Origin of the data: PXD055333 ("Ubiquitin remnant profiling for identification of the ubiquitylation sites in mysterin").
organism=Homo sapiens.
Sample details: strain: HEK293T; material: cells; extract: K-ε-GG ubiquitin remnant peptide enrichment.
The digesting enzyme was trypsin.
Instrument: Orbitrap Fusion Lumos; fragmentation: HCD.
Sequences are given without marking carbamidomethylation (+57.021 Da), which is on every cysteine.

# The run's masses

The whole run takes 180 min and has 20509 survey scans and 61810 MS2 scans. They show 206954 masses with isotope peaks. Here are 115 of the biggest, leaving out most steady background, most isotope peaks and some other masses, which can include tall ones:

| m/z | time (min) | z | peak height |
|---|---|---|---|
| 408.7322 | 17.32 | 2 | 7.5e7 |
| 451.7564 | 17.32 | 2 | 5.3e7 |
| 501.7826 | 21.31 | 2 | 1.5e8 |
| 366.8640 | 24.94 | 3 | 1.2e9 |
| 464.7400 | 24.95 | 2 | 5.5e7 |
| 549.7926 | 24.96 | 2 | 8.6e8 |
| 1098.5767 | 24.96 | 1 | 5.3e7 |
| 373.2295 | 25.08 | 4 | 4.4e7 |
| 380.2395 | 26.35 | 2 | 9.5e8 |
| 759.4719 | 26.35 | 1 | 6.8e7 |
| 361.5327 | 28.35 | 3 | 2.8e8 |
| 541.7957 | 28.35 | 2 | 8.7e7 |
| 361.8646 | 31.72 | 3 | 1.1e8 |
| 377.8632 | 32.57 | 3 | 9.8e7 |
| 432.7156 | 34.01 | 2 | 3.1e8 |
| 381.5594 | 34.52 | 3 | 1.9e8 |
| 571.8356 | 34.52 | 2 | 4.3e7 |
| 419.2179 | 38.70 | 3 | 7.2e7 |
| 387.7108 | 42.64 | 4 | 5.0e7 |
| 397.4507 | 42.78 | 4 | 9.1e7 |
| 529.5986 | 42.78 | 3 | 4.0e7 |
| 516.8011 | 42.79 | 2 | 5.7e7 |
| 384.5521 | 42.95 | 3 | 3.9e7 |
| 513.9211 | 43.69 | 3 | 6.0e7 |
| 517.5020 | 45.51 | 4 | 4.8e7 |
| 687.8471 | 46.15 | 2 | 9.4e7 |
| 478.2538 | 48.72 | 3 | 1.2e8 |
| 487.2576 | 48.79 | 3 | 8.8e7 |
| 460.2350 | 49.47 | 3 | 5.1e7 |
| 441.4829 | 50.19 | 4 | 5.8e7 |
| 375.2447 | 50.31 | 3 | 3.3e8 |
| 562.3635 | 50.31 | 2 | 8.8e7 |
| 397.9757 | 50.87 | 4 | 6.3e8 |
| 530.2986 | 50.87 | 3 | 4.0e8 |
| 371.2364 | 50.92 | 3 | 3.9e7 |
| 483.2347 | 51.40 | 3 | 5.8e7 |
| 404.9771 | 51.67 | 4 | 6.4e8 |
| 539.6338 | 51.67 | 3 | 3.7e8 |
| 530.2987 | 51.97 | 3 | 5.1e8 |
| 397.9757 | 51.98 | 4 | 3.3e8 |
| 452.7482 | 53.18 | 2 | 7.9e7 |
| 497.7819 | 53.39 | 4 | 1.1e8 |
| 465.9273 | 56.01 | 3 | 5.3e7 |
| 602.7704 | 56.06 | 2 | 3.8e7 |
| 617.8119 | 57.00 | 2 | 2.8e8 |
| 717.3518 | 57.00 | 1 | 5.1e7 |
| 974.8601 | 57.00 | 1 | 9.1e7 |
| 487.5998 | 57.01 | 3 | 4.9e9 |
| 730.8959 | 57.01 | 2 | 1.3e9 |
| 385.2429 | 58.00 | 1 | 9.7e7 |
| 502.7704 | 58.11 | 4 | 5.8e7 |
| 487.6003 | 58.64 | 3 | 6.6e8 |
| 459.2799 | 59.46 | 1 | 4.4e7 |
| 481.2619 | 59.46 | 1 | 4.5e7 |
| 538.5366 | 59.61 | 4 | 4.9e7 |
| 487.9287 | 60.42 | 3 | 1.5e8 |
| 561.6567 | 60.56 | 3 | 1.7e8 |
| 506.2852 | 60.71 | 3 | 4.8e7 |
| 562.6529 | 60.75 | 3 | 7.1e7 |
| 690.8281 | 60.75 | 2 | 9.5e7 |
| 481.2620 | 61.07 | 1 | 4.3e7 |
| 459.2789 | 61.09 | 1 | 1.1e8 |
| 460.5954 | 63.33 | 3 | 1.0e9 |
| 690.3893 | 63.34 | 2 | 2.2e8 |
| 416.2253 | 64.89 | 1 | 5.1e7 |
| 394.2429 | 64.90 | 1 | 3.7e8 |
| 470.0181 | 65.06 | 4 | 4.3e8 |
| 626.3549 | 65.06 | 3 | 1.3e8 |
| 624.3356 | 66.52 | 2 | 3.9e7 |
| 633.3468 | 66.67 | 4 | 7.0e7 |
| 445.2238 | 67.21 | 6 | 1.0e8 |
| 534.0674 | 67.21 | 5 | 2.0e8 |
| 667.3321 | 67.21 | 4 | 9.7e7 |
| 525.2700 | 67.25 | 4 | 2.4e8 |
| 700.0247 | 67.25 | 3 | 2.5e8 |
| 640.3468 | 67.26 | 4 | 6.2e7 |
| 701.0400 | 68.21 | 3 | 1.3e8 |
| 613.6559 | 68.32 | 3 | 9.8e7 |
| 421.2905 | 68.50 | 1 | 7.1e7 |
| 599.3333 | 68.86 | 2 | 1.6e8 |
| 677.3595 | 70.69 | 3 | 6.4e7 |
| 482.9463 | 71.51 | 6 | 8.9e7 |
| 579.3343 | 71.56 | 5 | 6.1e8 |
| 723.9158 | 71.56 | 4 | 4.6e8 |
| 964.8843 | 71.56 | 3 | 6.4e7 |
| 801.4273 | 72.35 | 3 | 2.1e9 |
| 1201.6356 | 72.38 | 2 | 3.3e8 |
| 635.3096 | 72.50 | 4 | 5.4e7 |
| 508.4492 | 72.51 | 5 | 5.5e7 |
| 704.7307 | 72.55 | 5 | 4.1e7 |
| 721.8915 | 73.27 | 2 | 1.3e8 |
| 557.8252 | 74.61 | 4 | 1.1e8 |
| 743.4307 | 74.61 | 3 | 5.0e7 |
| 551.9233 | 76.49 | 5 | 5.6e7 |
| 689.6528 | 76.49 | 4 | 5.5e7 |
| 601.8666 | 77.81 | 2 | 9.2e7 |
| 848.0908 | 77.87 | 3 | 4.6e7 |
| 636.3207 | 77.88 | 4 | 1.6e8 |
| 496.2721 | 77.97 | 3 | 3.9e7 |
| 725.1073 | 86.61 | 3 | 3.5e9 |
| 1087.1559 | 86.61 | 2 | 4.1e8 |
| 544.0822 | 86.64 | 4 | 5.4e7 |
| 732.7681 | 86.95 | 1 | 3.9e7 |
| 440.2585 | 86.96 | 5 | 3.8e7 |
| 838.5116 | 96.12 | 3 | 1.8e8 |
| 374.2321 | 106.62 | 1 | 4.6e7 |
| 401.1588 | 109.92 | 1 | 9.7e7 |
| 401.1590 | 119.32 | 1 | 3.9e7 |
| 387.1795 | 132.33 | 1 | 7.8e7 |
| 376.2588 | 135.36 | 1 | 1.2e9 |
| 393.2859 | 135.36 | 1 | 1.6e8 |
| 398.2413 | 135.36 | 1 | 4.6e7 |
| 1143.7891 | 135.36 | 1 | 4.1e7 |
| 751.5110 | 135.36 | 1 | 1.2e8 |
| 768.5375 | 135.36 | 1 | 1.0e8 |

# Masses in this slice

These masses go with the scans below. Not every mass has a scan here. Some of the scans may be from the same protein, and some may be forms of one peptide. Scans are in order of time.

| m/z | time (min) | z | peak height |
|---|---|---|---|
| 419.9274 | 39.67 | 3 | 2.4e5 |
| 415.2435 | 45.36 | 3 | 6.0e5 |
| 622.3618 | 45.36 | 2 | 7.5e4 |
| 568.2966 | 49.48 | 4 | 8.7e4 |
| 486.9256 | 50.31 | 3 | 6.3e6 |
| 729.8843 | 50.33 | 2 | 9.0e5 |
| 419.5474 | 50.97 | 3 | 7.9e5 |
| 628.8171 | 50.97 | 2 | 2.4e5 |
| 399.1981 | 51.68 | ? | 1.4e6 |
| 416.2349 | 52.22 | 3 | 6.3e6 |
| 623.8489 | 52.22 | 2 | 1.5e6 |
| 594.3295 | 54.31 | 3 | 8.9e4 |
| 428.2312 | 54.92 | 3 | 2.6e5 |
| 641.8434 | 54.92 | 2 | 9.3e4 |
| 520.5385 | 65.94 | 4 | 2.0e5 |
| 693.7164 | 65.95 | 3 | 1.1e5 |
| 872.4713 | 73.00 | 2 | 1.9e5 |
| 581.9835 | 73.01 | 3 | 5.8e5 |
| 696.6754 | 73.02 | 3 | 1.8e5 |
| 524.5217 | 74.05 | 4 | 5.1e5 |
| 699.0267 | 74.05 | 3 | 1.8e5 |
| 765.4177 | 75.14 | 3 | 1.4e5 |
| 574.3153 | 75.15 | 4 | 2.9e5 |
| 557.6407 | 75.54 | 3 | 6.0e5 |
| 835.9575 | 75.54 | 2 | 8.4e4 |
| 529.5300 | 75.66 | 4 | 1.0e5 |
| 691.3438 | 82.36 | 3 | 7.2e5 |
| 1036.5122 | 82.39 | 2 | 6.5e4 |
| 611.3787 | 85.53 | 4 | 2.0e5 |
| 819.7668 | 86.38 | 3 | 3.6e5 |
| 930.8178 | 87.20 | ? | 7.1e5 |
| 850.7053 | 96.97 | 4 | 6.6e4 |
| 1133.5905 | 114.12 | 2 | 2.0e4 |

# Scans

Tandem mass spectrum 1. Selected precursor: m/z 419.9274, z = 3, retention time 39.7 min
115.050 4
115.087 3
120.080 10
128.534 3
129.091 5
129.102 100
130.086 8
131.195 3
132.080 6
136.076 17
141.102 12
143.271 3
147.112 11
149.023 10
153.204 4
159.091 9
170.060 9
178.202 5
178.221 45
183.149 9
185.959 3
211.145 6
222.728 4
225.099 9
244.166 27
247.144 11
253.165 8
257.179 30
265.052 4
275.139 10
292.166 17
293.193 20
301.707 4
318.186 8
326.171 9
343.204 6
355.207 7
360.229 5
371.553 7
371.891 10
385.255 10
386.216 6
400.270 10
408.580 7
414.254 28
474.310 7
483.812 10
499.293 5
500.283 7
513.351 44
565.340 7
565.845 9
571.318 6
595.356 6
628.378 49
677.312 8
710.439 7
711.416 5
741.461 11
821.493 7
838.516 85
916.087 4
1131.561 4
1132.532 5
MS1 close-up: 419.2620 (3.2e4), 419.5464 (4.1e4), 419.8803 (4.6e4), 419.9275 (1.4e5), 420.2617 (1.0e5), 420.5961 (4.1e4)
Fragment assignments:
y1 147.112
y2 244.166
y3 400.270
y4 513.351
y4++ 257.179
y5 628.378
y6 741.461
y7 838.516
y8++ 483.812
y9++ 565.340
b2 292.166
y1-H2O 129.102
y1-NH3 130.086
y7-NH3 821.493
b2-NH3 275.139
b4-NH3 500.283
p-NH3+++ 414.254
int. PL-CO 183.149
int. PL 211.145
int. PLD 326.171
int. PLDLR 595.356
imm Y 136.076
y9++ iso1 565.845
Candidate: KYKPLDLRPK
Certainty: confident
Source protein: Large ribosomal subunit protein uL29 (RPL35, P42766)

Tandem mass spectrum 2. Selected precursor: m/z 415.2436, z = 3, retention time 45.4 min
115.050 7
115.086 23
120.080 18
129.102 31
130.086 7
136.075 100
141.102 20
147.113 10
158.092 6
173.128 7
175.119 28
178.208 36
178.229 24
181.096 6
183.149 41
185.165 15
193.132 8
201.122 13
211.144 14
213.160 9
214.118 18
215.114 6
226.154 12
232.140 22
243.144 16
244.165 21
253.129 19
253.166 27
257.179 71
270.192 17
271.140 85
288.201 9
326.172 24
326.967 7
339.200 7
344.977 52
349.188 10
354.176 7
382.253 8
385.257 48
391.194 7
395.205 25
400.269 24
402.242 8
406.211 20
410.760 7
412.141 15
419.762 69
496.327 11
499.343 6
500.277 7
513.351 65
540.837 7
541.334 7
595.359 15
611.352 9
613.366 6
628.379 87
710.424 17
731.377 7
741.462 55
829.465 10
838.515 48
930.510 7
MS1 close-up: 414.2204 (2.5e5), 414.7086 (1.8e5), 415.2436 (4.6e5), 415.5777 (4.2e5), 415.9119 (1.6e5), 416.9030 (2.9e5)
Compared with scan 1, the neutral mass is about 14.05 Da lighter. Shared peaks include that scan's y1, y2, y3, y4, y4++, y5, y6 and y7.
Fragment assignments:
y1 147.113
y2 244.165
y3 400.269
y4 513.351
y4++ 257.179
y5 628.379
y6 741.462
y7 838.515
y7++ 419.762
y8++ 540.837
b2 406.211
b5 731.377
y1-H2O 129.102
y1-NH3 130.086
y2-H2O 226.154
y4-NH3 496.327
y5-NH3 611.352
y7-H2O++ 410.760
int. PL-CO 183.149
int. PL 211.144
int. LR 270.192
int. PLD 326.172
int. PLDLR 595.359
imm Y 136.075
y8++ iso1 541.334
Candidate: YK[+114.0429]PLDLRPK
Certainty: confident
Source protein: Large ribosomal subunit protein uL29 (RPL35, P42766)

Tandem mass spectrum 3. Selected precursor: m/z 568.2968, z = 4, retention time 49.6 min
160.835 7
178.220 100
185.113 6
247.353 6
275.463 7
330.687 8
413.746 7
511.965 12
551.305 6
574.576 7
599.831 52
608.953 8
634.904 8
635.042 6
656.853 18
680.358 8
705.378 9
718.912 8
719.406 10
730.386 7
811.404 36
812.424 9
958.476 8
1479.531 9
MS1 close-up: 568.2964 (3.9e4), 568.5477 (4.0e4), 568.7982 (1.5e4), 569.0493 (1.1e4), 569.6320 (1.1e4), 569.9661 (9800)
Fragment assignments:
y9++ 551.305
y10++ 599.831
y11++ 656.853
y12++ 730.386
b8 811.404
b9 958.476
Candidate: GTVRPANDFNPDADAK[+114.0429]ALRK
Certainty: tentative
Could also be: GTVRPANDFNPDADAKALRK[+114.0429] - doubtful
Source protein: Annexin A6 (ANXA6, P08133), if the peptide is right

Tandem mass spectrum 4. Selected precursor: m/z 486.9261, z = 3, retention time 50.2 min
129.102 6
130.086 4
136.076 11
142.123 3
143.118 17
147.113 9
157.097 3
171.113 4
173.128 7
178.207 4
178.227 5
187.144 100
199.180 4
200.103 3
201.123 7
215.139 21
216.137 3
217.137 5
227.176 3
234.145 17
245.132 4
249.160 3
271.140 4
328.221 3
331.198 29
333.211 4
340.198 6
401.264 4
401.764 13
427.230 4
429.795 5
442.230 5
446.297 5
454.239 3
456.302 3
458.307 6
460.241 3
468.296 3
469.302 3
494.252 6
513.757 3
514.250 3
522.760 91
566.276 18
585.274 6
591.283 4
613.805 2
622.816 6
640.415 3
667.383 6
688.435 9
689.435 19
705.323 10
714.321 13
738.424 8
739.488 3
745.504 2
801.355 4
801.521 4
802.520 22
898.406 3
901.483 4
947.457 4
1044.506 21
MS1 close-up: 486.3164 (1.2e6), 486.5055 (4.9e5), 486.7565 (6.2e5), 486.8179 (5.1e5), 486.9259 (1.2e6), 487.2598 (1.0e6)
Fragment assignments:
y1 147.113
y2 234.145
y3 331.198
y4 460.241
y5 591.283
y6 705.323
y7 947.457
y8 1044.506
y8++ 522.760
y9++ 566.276
y10++ 622.816
b2 215.139
b3 328.221
y1-H2O 129.102
y1-NH3 130.086
y2-H2O 216.137
y3-H2O++ 157.097
y4-H2O 442.230
y8-H2O++ 513.757
y8-NH3++ 514.250
a2 187.144
int. LS-CO 173.128
int. IL-CO 199.180
int. LS 201.123
int. IL 227.176
int. PK[+114.0429] 340.198
int. SPK[+114.0429] 427.230
int. PK[+114.0429]N 454.239
int. PK[+114.0429]NME 714.321
Candidate: TILSPK[+114.0429]NMEPSK
Certainty: confident
Source protein: High affinity cationic amino acid transporter 1 (SLC7A1, P30825)

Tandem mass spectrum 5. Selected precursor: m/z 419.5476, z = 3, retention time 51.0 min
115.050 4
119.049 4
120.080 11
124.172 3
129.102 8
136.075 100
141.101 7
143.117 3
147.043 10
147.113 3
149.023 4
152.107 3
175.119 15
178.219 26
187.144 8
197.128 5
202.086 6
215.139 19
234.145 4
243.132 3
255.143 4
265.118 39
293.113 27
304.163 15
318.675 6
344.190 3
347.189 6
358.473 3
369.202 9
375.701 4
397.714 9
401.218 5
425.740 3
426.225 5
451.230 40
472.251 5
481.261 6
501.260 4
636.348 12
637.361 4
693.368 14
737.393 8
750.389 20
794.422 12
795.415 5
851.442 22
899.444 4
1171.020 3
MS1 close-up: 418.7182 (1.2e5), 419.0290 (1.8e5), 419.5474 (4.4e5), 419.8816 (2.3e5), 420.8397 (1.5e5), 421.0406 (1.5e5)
Fragment assignments:
y1 175.119
y2 304.163
y3 451.230
y4 693.368
y4++ 347.189
y5 750.389
y5++ 375.701
y6 851.442
y6++ 426.225
b2 293.113
a2 265.118
int. LT-CO 187.144
int. LT-H2O 197.128
int. LT 215.139
int. EL 243.132
int. TGK[+114.0429] 401.218
imm F 120.080
imm Y 136.075
Candidate: YELTGK[+114.0429]FER
Certainty: confident
Source protein: Annexin A6 (ANXA6, P08133)

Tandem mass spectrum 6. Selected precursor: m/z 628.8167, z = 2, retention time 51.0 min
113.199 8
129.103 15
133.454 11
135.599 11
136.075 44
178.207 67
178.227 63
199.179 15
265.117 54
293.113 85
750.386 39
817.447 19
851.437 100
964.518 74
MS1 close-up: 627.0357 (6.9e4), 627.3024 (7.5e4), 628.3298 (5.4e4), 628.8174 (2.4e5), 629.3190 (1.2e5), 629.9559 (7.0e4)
Same neutral mass as scan 5, in a different charge state and at about the same time. Shared peaks include that scan's b2, y5 and y6.
Fragment assignments:
y5 750.386
y6 851.437
y7 964.518
b2 293.113
a2 265.117
imm Y 136.075
Candidate: YELTGK[+114.0429]FER
Certainty: fairly confident
Source protein: Annexin A6 (ANXA6, P08133)

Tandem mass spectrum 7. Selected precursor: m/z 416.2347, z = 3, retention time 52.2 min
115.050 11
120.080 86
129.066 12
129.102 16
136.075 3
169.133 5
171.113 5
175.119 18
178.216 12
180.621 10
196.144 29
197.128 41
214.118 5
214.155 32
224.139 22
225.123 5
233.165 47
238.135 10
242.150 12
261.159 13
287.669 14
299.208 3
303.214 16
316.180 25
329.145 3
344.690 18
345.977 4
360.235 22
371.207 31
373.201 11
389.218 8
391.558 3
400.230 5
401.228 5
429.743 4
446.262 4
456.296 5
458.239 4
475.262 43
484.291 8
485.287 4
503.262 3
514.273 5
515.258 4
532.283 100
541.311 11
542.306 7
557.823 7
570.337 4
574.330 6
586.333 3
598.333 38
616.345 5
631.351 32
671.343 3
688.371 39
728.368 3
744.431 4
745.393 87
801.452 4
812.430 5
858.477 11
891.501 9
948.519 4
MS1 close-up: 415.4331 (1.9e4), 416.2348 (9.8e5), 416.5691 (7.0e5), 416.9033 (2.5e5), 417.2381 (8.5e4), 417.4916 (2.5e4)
Fragment assignments:
y1 175.119
y3 532.283
y4 631.351
y4++ 316.180
y5 688.371
y5++ 344.690
y6 745.393
y6++ 373.201
y7 858.477
y7++ 429.743
b2 242.150
b3 389.218
b6 616.345
y2-NH3 400.230
y3-H2O 514.273
y3-NH3 515.258
y5-NH3 671.343
y6-NH3 728.368
b2-H2O 224.139
b2-NH3 225.123
b3-H2O 371.207
b4-H2O 484.291
b5-H2O 541.311
b6-H2O 598.333
b8-H2O 812.430
a2 214.155
int. GG 115.050
int. LG 171.113
int. GGV 214.118
int. IF-CO 233.165
int. IF 261.159
int. GGVD 329.145
imm F 120.080
Candidate: QIFLGGVDK[+114.0429]R
Certainty: confident
Source protein: ADP/ATP translocase 2 (SLC25A5, P05141)

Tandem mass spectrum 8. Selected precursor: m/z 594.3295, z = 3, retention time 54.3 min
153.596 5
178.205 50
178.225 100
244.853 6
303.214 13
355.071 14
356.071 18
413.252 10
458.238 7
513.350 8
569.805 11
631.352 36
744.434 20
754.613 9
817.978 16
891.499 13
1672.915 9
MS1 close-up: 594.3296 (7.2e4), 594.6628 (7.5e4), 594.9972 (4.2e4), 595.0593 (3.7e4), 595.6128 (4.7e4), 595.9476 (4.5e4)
Fragment assignments:
y2 303.214
y6 631.352
y7 744.434
y8 891.499
Candidate: DK[+114.0429]YKQIFLGGVDKR
Certainty: tentative
Could also be: DKYK[+114.0429]QIFLGGVDKR - doubtful
Source protein: ADP/ATP translocase 2 (SLC25A5, P05141)

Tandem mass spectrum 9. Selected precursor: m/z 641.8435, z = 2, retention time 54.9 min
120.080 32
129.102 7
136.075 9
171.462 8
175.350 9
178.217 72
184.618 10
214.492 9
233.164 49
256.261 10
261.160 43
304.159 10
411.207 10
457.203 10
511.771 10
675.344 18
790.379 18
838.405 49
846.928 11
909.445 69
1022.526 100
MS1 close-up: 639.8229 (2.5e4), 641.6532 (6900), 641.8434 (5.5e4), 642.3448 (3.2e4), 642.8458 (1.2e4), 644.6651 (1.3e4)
Fragment assignments:
y2 304.159
y4 675.344
y5 838.405
y6 909.445
y7 1022.526
y7++ 511.771
b2 261.160
a2 233.164
imm F 120.080
imm Y 136.075
Candidate: FLLAYK[+114.0429]EER
Certainty: confident
Source protein: DNA polymerase epsilon catalytic subunit A (POLE, Q07864)

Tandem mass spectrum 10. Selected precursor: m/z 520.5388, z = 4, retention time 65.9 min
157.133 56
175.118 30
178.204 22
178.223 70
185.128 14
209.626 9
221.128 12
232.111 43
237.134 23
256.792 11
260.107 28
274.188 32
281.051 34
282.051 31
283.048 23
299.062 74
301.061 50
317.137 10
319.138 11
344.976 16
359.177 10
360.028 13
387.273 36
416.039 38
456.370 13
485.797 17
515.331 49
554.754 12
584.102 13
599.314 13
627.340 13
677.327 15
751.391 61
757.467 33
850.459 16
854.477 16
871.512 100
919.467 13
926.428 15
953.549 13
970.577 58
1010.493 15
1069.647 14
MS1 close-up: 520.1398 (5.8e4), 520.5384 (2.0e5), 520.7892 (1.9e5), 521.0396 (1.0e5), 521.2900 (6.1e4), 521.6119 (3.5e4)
Fragment assignments:
y1 175.118
y2 274.188
y3 387.273
y4 515.331
y5 757.467
y6 871.512
y7 970.577
y7++ 485.797
y8 1069.647
y14+++ 599.314
b2 185.128
b7 751.391
b8 850.459
b9 1010.493
y6-NH3 854.477
y7-NH3 953.549
a2 157.133
int. CV-CO 232.111
int. VH 237.134
int. CV 260.107
int. VCV 359.177
Candidate: ALVHLGCVCVVNK[+114.0429]QLVR
Certainty: confident
Source protein: DNA polymerase epsilon catalytic subunit A (POLE, Q07864)

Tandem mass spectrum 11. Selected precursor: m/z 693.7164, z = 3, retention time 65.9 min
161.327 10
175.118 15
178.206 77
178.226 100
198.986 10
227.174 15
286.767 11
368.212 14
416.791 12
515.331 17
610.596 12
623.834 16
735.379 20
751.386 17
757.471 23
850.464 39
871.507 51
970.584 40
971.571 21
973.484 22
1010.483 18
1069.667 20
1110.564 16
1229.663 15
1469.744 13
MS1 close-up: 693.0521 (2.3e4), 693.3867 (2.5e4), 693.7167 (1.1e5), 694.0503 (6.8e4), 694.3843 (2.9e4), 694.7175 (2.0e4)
The same neutral mass as scan 10, at another charge and at about the same time. The peaks in common include scan 10's b8, b9, y1, y4, y5, y6, y7 and y8.
Fragment assignments:
y1 175.118
y4 515.331
y5 757.471
y6 871.507
y7 970.584
y8 1069.667
y9 1229.663
b7 751.386
b8 850.464
b9 1010.483
Candidate: ALVHLGCVCVVNK[+114.0429]QLVR
Certainty: confident
Source protein: DNA polymerase epsilon catalytic subunit A (POLE, Q07864)

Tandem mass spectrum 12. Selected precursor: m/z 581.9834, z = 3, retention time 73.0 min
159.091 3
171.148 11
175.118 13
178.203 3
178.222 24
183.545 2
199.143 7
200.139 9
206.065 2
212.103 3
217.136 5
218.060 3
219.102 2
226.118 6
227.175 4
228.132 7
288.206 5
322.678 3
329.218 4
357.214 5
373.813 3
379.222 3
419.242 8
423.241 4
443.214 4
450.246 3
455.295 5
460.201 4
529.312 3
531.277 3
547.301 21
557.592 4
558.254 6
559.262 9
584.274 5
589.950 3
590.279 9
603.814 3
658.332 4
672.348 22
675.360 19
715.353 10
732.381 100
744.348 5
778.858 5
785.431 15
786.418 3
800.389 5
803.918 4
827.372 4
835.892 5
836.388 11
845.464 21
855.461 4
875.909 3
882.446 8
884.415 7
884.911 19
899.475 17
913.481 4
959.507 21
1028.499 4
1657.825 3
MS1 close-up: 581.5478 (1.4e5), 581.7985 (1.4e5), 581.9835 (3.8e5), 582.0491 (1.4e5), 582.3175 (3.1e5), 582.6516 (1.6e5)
Fragment assignments:
y1 175.118
y2 288.206
y3 419.242
y4 547.301
y5 675.360
y6 732.381
y7 845.464
y7++ 423.241
y8 959.507
b2 218.060
b3 460.201
b4 559.262
b5 672.348
b6 785.431
b7 899.475
b7++ 450.246
y5-NH3 658.332
y6-NH3 715.353
b7-NH3 882.446
int. LN-CO 200.139
int. LL 227.175
int. LN 228.132
int. K[+114.0429]VL 455.295
Candidate: GCK[+114.0429]VLLNIGQQMLR
Certainty: confident
Source protein: High affinity cationic amino acid transporter 1 (SLC7A1, P30825)

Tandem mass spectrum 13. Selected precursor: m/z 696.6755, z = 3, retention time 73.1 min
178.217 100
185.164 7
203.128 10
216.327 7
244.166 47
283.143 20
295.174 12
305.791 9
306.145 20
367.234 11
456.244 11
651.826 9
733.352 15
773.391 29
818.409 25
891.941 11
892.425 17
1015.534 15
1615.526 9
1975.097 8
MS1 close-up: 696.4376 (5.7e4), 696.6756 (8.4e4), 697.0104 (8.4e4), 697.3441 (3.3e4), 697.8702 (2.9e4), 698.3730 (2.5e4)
Fragment assignments:
y2 244.166
y4 456.244
y7 773.391
y8 1015.534
y11++ 651.826
y12++ 733.352
y14++ 818.409
y15++ 891.941
b3 306.145
Candidate: AAYFGIYDTAK[+114.0429]GM[+15.9949]LPDPK
Certainty: fairly confident
Source protein: ADP/ATP translocase 2 (SLC25A5, P05141)

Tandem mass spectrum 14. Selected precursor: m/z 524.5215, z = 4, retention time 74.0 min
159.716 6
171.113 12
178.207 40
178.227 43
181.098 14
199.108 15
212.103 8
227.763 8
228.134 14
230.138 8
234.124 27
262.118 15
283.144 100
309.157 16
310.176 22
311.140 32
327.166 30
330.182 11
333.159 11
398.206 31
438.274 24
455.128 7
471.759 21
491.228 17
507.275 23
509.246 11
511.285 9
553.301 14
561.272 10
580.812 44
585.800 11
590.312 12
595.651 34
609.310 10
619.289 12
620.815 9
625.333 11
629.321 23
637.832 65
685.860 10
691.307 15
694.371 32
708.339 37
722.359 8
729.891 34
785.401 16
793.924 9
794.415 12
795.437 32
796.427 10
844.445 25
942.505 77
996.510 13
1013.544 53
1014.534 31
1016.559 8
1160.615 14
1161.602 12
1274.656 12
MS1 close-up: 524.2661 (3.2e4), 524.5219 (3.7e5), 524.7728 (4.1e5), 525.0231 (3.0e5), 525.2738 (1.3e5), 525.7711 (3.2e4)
Fragment assignments:
y2 310.176
y3 438.274
y4 553.301
y5 795.437
y6 942.505
y6++ 471.759
y7 1013.544
y7++ 507.275
y8 1160.615
y8++ 580.812
y9 1274.656
y9++ 637.832
y10++ 694.371
y11++ 729.891
y12++ 793.924
y13++ 844.445
y14+++ 595.651
b2 311.140
b4 509.246
b6 708.339
y7-NH3 996.510
y9-NH3++ 629.321
y10-NH3++ 685.860
y12-NH3++ 785.401
b4-H2O 491.228
b5-H2O 619.289
b6-NH3 691.307
a2 283.144
int. PT-CO 171.113
int. PT-H2O 181.098
int. PT 199.108
int. LN 228.134
int. NF-CO 234.124
int. NF 262.118
int. PTQ-H2O 309.157
int. PTQ 327.166
int. NFA 333.159
int. PTQA 398.206
int. PTQAL 511.285
int. PTQALN 625.333
Candidate: YFPTQALNFAFK[+114.0429]DKYK
Certainty: confident
Source protein: ADP/ATP translocase 2 (SLC25A5, P05141) (or a close relative)

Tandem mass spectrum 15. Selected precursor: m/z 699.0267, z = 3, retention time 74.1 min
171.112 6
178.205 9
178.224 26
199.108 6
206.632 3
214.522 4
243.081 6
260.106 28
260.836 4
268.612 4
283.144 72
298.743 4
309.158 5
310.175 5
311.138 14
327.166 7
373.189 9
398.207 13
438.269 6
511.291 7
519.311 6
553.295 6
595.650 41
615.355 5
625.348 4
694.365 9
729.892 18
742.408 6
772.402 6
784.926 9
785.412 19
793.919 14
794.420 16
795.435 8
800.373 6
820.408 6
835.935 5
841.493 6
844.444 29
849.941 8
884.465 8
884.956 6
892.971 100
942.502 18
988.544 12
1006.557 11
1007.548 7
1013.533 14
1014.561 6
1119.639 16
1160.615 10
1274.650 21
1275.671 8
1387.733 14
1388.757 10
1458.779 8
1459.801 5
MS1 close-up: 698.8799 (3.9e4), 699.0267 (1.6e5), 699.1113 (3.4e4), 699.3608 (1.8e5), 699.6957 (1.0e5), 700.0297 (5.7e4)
The same neutral mass as scan 14, at another charge and at about the same time. Recurring here: that scan's y7, y8, y9, y10++, y11++, y12++, y13++ and y14+++.
Fragment assignments:
y2 310.175
y3 438.269
y4 553.295
y5 795.435
y6 942.502
y7 1013.533
y8 1160.615
y9 1274.650
y10 1387.733
y10++ 694.365
y11 1458.779
y11++ 729.892
y12++ 793.919
y13++ 844.444
y14++ 892.971
y14+++ 595.650
b2 311.138
y12-H2O++ 784.926
y12-NH3++ 785.412
y13-NH3++ 835.935
y14-NH3++ 884.465
b13-H2O++ 820.408
a2 283.144
int. PT-CO 171.112
int. PT 199.108
int. PTQ 327.166
y12++ iso1 794.420
Candidate: YFPTQALNFAFK[+114.0429]DKYK
Certainty: confident
Source protein: ADP/ATP translocase 2 (SLC25A5, P05141) (or a close relative)

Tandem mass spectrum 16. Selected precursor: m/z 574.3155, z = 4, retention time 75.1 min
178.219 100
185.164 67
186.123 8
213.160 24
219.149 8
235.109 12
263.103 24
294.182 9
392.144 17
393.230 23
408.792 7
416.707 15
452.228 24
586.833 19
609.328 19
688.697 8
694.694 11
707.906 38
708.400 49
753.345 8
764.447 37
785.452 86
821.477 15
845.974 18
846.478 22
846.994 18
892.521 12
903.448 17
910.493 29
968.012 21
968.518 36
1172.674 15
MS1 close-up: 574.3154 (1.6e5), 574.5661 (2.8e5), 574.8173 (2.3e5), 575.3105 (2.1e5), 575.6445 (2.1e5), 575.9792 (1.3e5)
Fragment assignments:
y7 785.452
y7++ 393.230
y11 1172.674
y11++ 586.833
y12++ 707.906
y13++ 764.447
y14++ 845.974
y15++ 910.493
y16++ 968.012
y17+++ 694.694
b2 213.160
a2 185.164
int. GK 186.123
int. FD-CO 235.109
int. FD 263.103
int. FDE 392.144
y14++ iso1 846.478
y16++ iso1 968.518
Candidate: LVFDEYLK[+114.0429]TTGKPIEASIR
Certainty: fairly confident
Source protein: Annexin A6 (ANXA6, P08133)

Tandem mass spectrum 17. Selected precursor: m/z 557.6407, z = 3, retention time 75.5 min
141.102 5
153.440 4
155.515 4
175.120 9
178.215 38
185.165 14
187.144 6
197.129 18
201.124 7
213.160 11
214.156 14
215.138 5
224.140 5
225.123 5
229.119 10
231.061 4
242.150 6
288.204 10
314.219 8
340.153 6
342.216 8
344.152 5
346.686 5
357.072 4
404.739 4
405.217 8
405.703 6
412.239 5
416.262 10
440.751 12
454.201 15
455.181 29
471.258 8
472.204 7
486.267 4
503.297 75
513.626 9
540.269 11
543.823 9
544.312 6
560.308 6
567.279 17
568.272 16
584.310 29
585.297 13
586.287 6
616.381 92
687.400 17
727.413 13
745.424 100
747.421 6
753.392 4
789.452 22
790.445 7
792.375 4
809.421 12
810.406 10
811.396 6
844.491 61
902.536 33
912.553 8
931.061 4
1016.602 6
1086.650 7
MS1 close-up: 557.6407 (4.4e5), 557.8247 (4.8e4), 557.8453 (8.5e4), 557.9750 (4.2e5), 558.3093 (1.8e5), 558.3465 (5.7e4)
Fragment assignments:
y1 175.120
y2 288.204
y3 416.262
y4 503.297
y5 616.381
y6 745.424
y7 844.491
y8++ 543.823
b2 242.150
b4 472.204
b5 585.297
y4-NH3 486.267
y6-H2O 727.413
b2-H2O 224.140
b2-NH3 225.123
b3-NH3 340.153
b4-H2O 454.201
b4-NH3 455.181
b5-H2O 567.279
b6-H2O 809.421
b6-NH3 810.406
b6-H2O++ 405.217
b6-NH3++ 405.703
a2 214.156
int. LS 201.124
int. LD 229.119
int. DD 231.061
int. K[+114.0429]V-CO 314.219
int. K[+114.0429]V 342.216
int. DLK[+114.0429] 471.258
int. DDLK[+114.0429] 586.287
Candidate: QLDDLK[+114.0429]VELSQLR
Certainty: confident
Source protein: Large ribosomal subunit protein uL29 (RPL35, P42766)

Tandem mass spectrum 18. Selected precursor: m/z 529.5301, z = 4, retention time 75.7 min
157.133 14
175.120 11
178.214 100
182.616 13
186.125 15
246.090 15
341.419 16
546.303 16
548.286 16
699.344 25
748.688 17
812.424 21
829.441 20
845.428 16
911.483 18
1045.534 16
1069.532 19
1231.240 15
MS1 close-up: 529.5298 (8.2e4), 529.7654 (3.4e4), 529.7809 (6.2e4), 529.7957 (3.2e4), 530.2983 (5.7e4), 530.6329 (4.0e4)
Fragment assignments:
y1 175.120
y3 546.303
y6 845.428
y8 1045.534
y13++ 829.441
b2 246.090
Candidate: MNVLADALK[+114.0429]SINNAEK[+114.0429]R
Certainty: doubtful
Source protein: Small ribosomal subunit protein uS8 (RPS15A, P62244), if the peptide is right

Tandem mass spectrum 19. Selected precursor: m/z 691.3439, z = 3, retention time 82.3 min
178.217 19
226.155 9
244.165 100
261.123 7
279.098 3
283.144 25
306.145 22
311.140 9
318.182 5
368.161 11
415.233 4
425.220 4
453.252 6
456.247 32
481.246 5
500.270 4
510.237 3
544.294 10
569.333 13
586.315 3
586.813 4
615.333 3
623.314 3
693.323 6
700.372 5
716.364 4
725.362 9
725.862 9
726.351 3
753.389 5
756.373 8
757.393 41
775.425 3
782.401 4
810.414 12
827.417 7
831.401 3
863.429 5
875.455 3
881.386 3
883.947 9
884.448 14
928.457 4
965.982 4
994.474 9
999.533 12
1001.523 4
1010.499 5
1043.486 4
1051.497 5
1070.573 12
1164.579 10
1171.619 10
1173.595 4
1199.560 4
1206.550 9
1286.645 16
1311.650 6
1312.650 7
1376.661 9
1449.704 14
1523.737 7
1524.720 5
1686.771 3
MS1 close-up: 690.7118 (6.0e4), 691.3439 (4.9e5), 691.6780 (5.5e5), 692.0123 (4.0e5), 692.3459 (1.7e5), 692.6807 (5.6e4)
Relative to scan 13, the neutral mass is about 15.99 Da lighter. Shared peaks include that scan's b3, y2 and y4. Moved by the same mass, divided by the ion's charge: that scan's y7 to 757.393, y8 to 999.533, y12++ to 725.362, y14++ to 810.414, y15++ to 883.947.
Fragment assignments:
y2 244.165
y4 456.247
y5 569.333
y6 700.372
y7 757.393
y8 999.533
y8++ 500.270
y9 1070.573
y10 1171.619
y10++ 586.315
y11 1286.645
y12 1449.704
y12++ 725.362
y14++ 810.414
y15++ 883.947
b3 306.145
b5 510.237
b6 623.314
y2-H2O 226.155
int. YD 279.098
int. YF-CO 283.144
int. YF 311.140
int. FGI 318.182
int. YFG 368.161
int. TAK[+114.0429] 415.233
int. YFGI 481.246
int. K[+114.0429]GML 544.294
y10++ iso1 586.813
y12++ iso1 725.862
y15++ iso1 884.448
Candidate: AAYFGIYDTAK[+114.0429]GMLPDPK
Certainty: confident
Source protein: ADP/ATP translocase 2 (SLC25A5, P05141)

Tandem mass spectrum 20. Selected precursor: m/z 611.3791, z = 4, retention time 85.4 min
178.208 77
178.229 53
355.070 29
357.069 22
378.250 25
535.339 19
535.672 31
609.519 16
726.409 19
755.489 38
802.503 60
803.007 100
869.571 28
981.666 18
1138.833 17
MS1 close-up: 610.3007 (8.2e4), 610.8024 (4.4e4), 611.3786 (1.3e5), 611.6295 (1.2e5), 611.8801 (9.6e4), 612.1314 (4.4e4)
Fragment assignments:
y6 755.489
y6++ 378.250
y13++ 803.007
y13+++ 535.672
Candidate: VPLAESKLLPAK[+114.0429]RGLLEKPLR
Certainty: tentative
Could also be: VPLAESK[+114.0429]LLPAKRGLLEKPLR - doubtful
Source protein: EvC complex member EVC (EVC, P57679), if the peptide is right

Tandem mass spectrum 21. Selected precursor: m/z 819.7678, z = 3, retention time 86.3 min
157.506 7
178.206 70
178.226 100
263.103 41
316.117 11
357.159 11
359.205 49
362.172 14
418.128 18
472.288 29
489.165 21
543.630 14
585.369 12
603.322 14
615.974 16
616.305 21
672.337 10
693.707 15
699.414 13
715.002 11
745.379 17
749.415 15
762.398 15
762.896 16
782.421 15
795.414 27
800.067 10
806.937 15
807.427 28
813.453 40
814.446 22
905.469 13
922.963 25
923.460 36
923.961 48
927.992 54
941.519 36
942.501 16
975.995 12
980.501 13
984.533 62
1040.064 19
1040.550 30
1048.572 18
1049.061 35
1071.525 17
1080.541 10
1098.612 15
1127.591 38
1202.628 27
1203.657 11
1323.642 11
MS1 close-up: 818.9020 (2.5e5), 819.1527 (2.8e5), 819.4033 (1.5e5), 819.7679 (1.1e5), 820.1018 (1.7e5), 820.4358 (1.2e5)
Fragment assignments:
y3 359.205
y4 472.288
y5 585.369
y6 699.414
y7 813.453
y8 941.519
y9 1127.591
y12++ 749.415
y13++ 806.937
y14++ 927.992
y15++ 984.533
y16++ 1048.572
b2 263.103
b3 362.172
b5 603.322
b9 1202.628
y16-NH3++ 1040.064
Candidate: FDVQLK[+114.0429]DLEKWQNNLLPSR
Certainty: confident
Source protein: Small ribosomal subunit protein uS8 (RPS15A, P62244)

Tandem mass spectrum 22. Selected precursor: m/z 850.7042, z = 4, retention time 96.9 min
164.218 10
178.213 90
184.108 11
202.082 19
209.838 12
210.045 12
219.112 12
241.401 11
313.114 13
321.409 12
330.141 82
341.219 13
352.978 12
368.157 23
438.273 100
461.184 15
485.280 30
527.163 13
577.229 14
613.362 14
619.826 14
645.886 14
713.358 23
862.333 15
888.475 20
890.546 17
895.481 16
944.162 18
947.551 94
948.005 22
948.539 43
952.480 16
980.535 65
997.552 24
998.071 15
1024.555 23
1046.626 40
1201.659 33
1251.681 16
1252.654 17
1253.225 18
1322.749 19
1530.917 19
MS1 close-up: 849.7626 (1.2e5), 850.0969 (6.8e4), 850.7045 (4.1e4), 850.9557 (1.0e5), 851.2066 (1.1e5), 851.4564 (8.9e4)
Fragment assignments:
y3 341.219
y4 438.273
y8 890.546
y9 947.551
y10 1046.626
y13 1530.917
y27+++ 980.535
b2 202.082
b3 330.141
b4 461.184
b3-NH3 313.114
Candidate: SNQMPSLGALYSAEHGLLLEK[+114.0429]VGPELLPPPK
Certainty: fairly confident
Source protein: DNA polymerase epsilon catalytic subunit A (POLE, Q07864)

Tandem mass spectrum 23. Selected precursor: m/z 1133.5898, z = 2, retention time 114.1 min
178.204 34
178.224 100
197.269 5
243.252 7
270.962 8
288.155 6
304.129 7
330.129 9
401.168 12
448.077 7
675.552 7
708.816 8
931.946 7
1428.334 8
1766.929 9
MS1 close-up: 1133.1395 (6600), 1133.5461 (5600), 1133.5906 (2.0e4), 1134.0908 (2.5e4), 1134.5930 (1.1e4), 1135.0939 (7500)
Fragment assignments:
y17 1766.929
b3 330.129
b4 401.168
Candidate: [+42.0106]-TDAAVSFAK[+114.0429]DFLAGGVAAAISK
Certainty: tentative
Could also be: [+42.0106]-TDAAVSFAKDFLAGGVAAAISK[+114.0429] - doubtful
Source protein: ADP/ATP translocase 2 (SLC25A5, P05141), if the peptide is right

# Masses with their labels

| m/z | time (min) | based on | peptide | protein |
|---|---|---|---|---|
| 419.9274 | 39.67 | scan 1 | KYKPLDLRPK | RPL35 |
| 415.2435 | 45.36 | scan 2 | YK[+114.0429]PLDLRPK | RPL35 |
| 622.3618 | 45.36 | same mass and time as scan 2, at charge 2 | YK[+114.0429]PLDLRPK | RPL35 |
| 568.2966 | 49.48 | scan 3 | GTVRPANDFNPDADAK[+114.0429]ALRK (uncertain) | ANXA6, if the peptide is right |
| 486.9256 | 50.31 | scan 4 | TILSPK[+114.0429]NMEPSK | SLC7A1 |
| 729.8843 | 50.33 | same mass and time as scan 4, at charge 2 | TILSPK[+114.0429]NMEPSK | SLC7A1 |
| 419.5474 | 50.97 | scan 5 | YELTGK[+114.0429]FER | ANXA6 |
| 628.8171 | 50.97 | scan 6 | YELTGK[+114.0429]FER | ANXA6 |
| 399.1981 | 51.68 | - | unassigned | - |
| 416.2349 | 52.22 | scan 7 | QIFLGGVDK[+114.0429]R | SLC25A5 |
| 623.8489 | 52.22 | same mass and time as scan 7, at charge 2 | QIFLGGVDK[+114.0429]R | SLC25A5 |
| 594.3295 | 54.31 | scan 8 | DK[+114.0429]YKQIFLGGVDKR (site uncertain) | SLC25A5 |
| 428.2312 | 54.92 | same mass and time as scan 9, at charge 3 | FLLAYK[+114.0429]EER | POLE |
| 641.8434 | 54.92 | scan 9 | FLLAYK[+114.0429]EER | POLE |
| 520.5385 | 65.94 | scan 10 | ALVHLGCVCVVNK[+114.0429]QLVR | POLE |
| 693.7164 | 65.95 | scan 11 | ALVHLGCVCVVNK[+114.0429]QLVR | POLE |
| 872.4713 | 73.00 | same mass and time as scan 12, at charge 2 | GCK[+114.0429]VLLNIGQQMLR | SLC7A1 |
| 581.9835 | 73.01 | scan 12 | GCK[+114.0429]VLLNIGQQMLR | SLC7A1 |
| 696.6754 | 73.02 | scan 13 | AAYFGIYDTAK[+114.0429]GM[+15.9949]LPDPK | SLC25A5 |
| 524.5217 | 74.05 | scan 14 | YFPTQALNFAFK[+114.0429]DKYK | SLC25A5 (or a close relative) |
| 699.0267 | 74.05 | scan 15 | YFPTQALNFAFK[+114.0429]DKYK | SLC25A5 (or a close relative) |
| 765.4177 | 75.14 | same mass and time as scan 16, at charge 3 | LVFDEYLK[+114.0429]TTGKPIEASIR | ANXA6 |
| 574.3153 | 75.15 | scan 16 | LVFDEYLK[+114.0429]TTGKPIEASIR | ANXA6 |
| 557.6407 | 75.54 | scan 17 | QLDDLK[+114.0429]VELSQLR | RPL35 |
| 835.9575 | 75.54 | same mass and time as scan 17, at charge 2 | QLDDLK[+114.0429]VELSQLR | RPL35 |
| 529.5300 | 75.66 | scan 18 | MNVLADALK[+114.0429]SINNAEK[+114.0429]R (only a guess) | RPS15A, if the peptide is right |
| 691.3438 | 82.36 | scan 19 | AAYFGIYDTAK[+114.0429]GMLPDPK | SLC25A5 |
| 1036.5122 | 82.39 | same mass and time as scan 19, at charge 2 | AAYFGIYDTAK[+114.0429]GMLPDPK | SLC25A5 |
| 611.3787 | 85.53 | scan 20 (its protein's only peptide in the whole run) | VPLAESKLLPAK[+114.0429]RGLLEKPLR (uncertain) | EVC, if the peptide is right (rests on one peptide) |
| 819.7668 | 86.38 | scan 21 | FDVQLK[+114.0429]DLEKWQNNLLPSR | RPS15A |
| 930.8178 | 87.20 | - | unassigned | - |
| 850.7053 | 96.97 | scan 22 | SNQMPSLGALYSAEHGLLLEK[+114.0429]VGPELLPPPK | POLE |
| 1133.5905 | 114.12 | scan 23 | [+42.0106]-TDAAVSFAK[+114.0429]DFLAGGVAAAISK (only a guess) | SLC25A5, if the peptide is right |

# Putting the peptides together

- Scans 1, 2 and 17: 3 peptides of Large ribosomal subunit protein uL29 (RPL35, P42766). These scans cover residues 20-32 and 77-86 of its 123 residues.
- Scans 4 and 12: 2 peptides of High affinity cationic amino acid transporter 1 (SLC7A1, P30825). These scans cover residues 2-15 and 479-490 of its 629 residues.
- Scans 5, 6 and 16: 2 peptides of Annexin A6 (ANXA6, P08133). These scans cover residues 76-84 and 213-231 of its 673 residues. Scan 3 may belong here too.
- Scans 7, 8, 13, 14, 15 and 19: 4 peptides of ADP/ATP translocase 2 (SLC25A5, P05141). These scans cover residues 81-106 and 189-206 of its 298 residues. 1 of the peptides could also come from a close relative. Scan 23 may belong here too.
- Scans 9, 10, 11 and 22: 3 peptides of DNA polymerase epsilon catalytic subunit A (POLE, Q07864). These scans cover residues 1437-1453, 1520-1550 and 1571-1579 of its 2286 residues.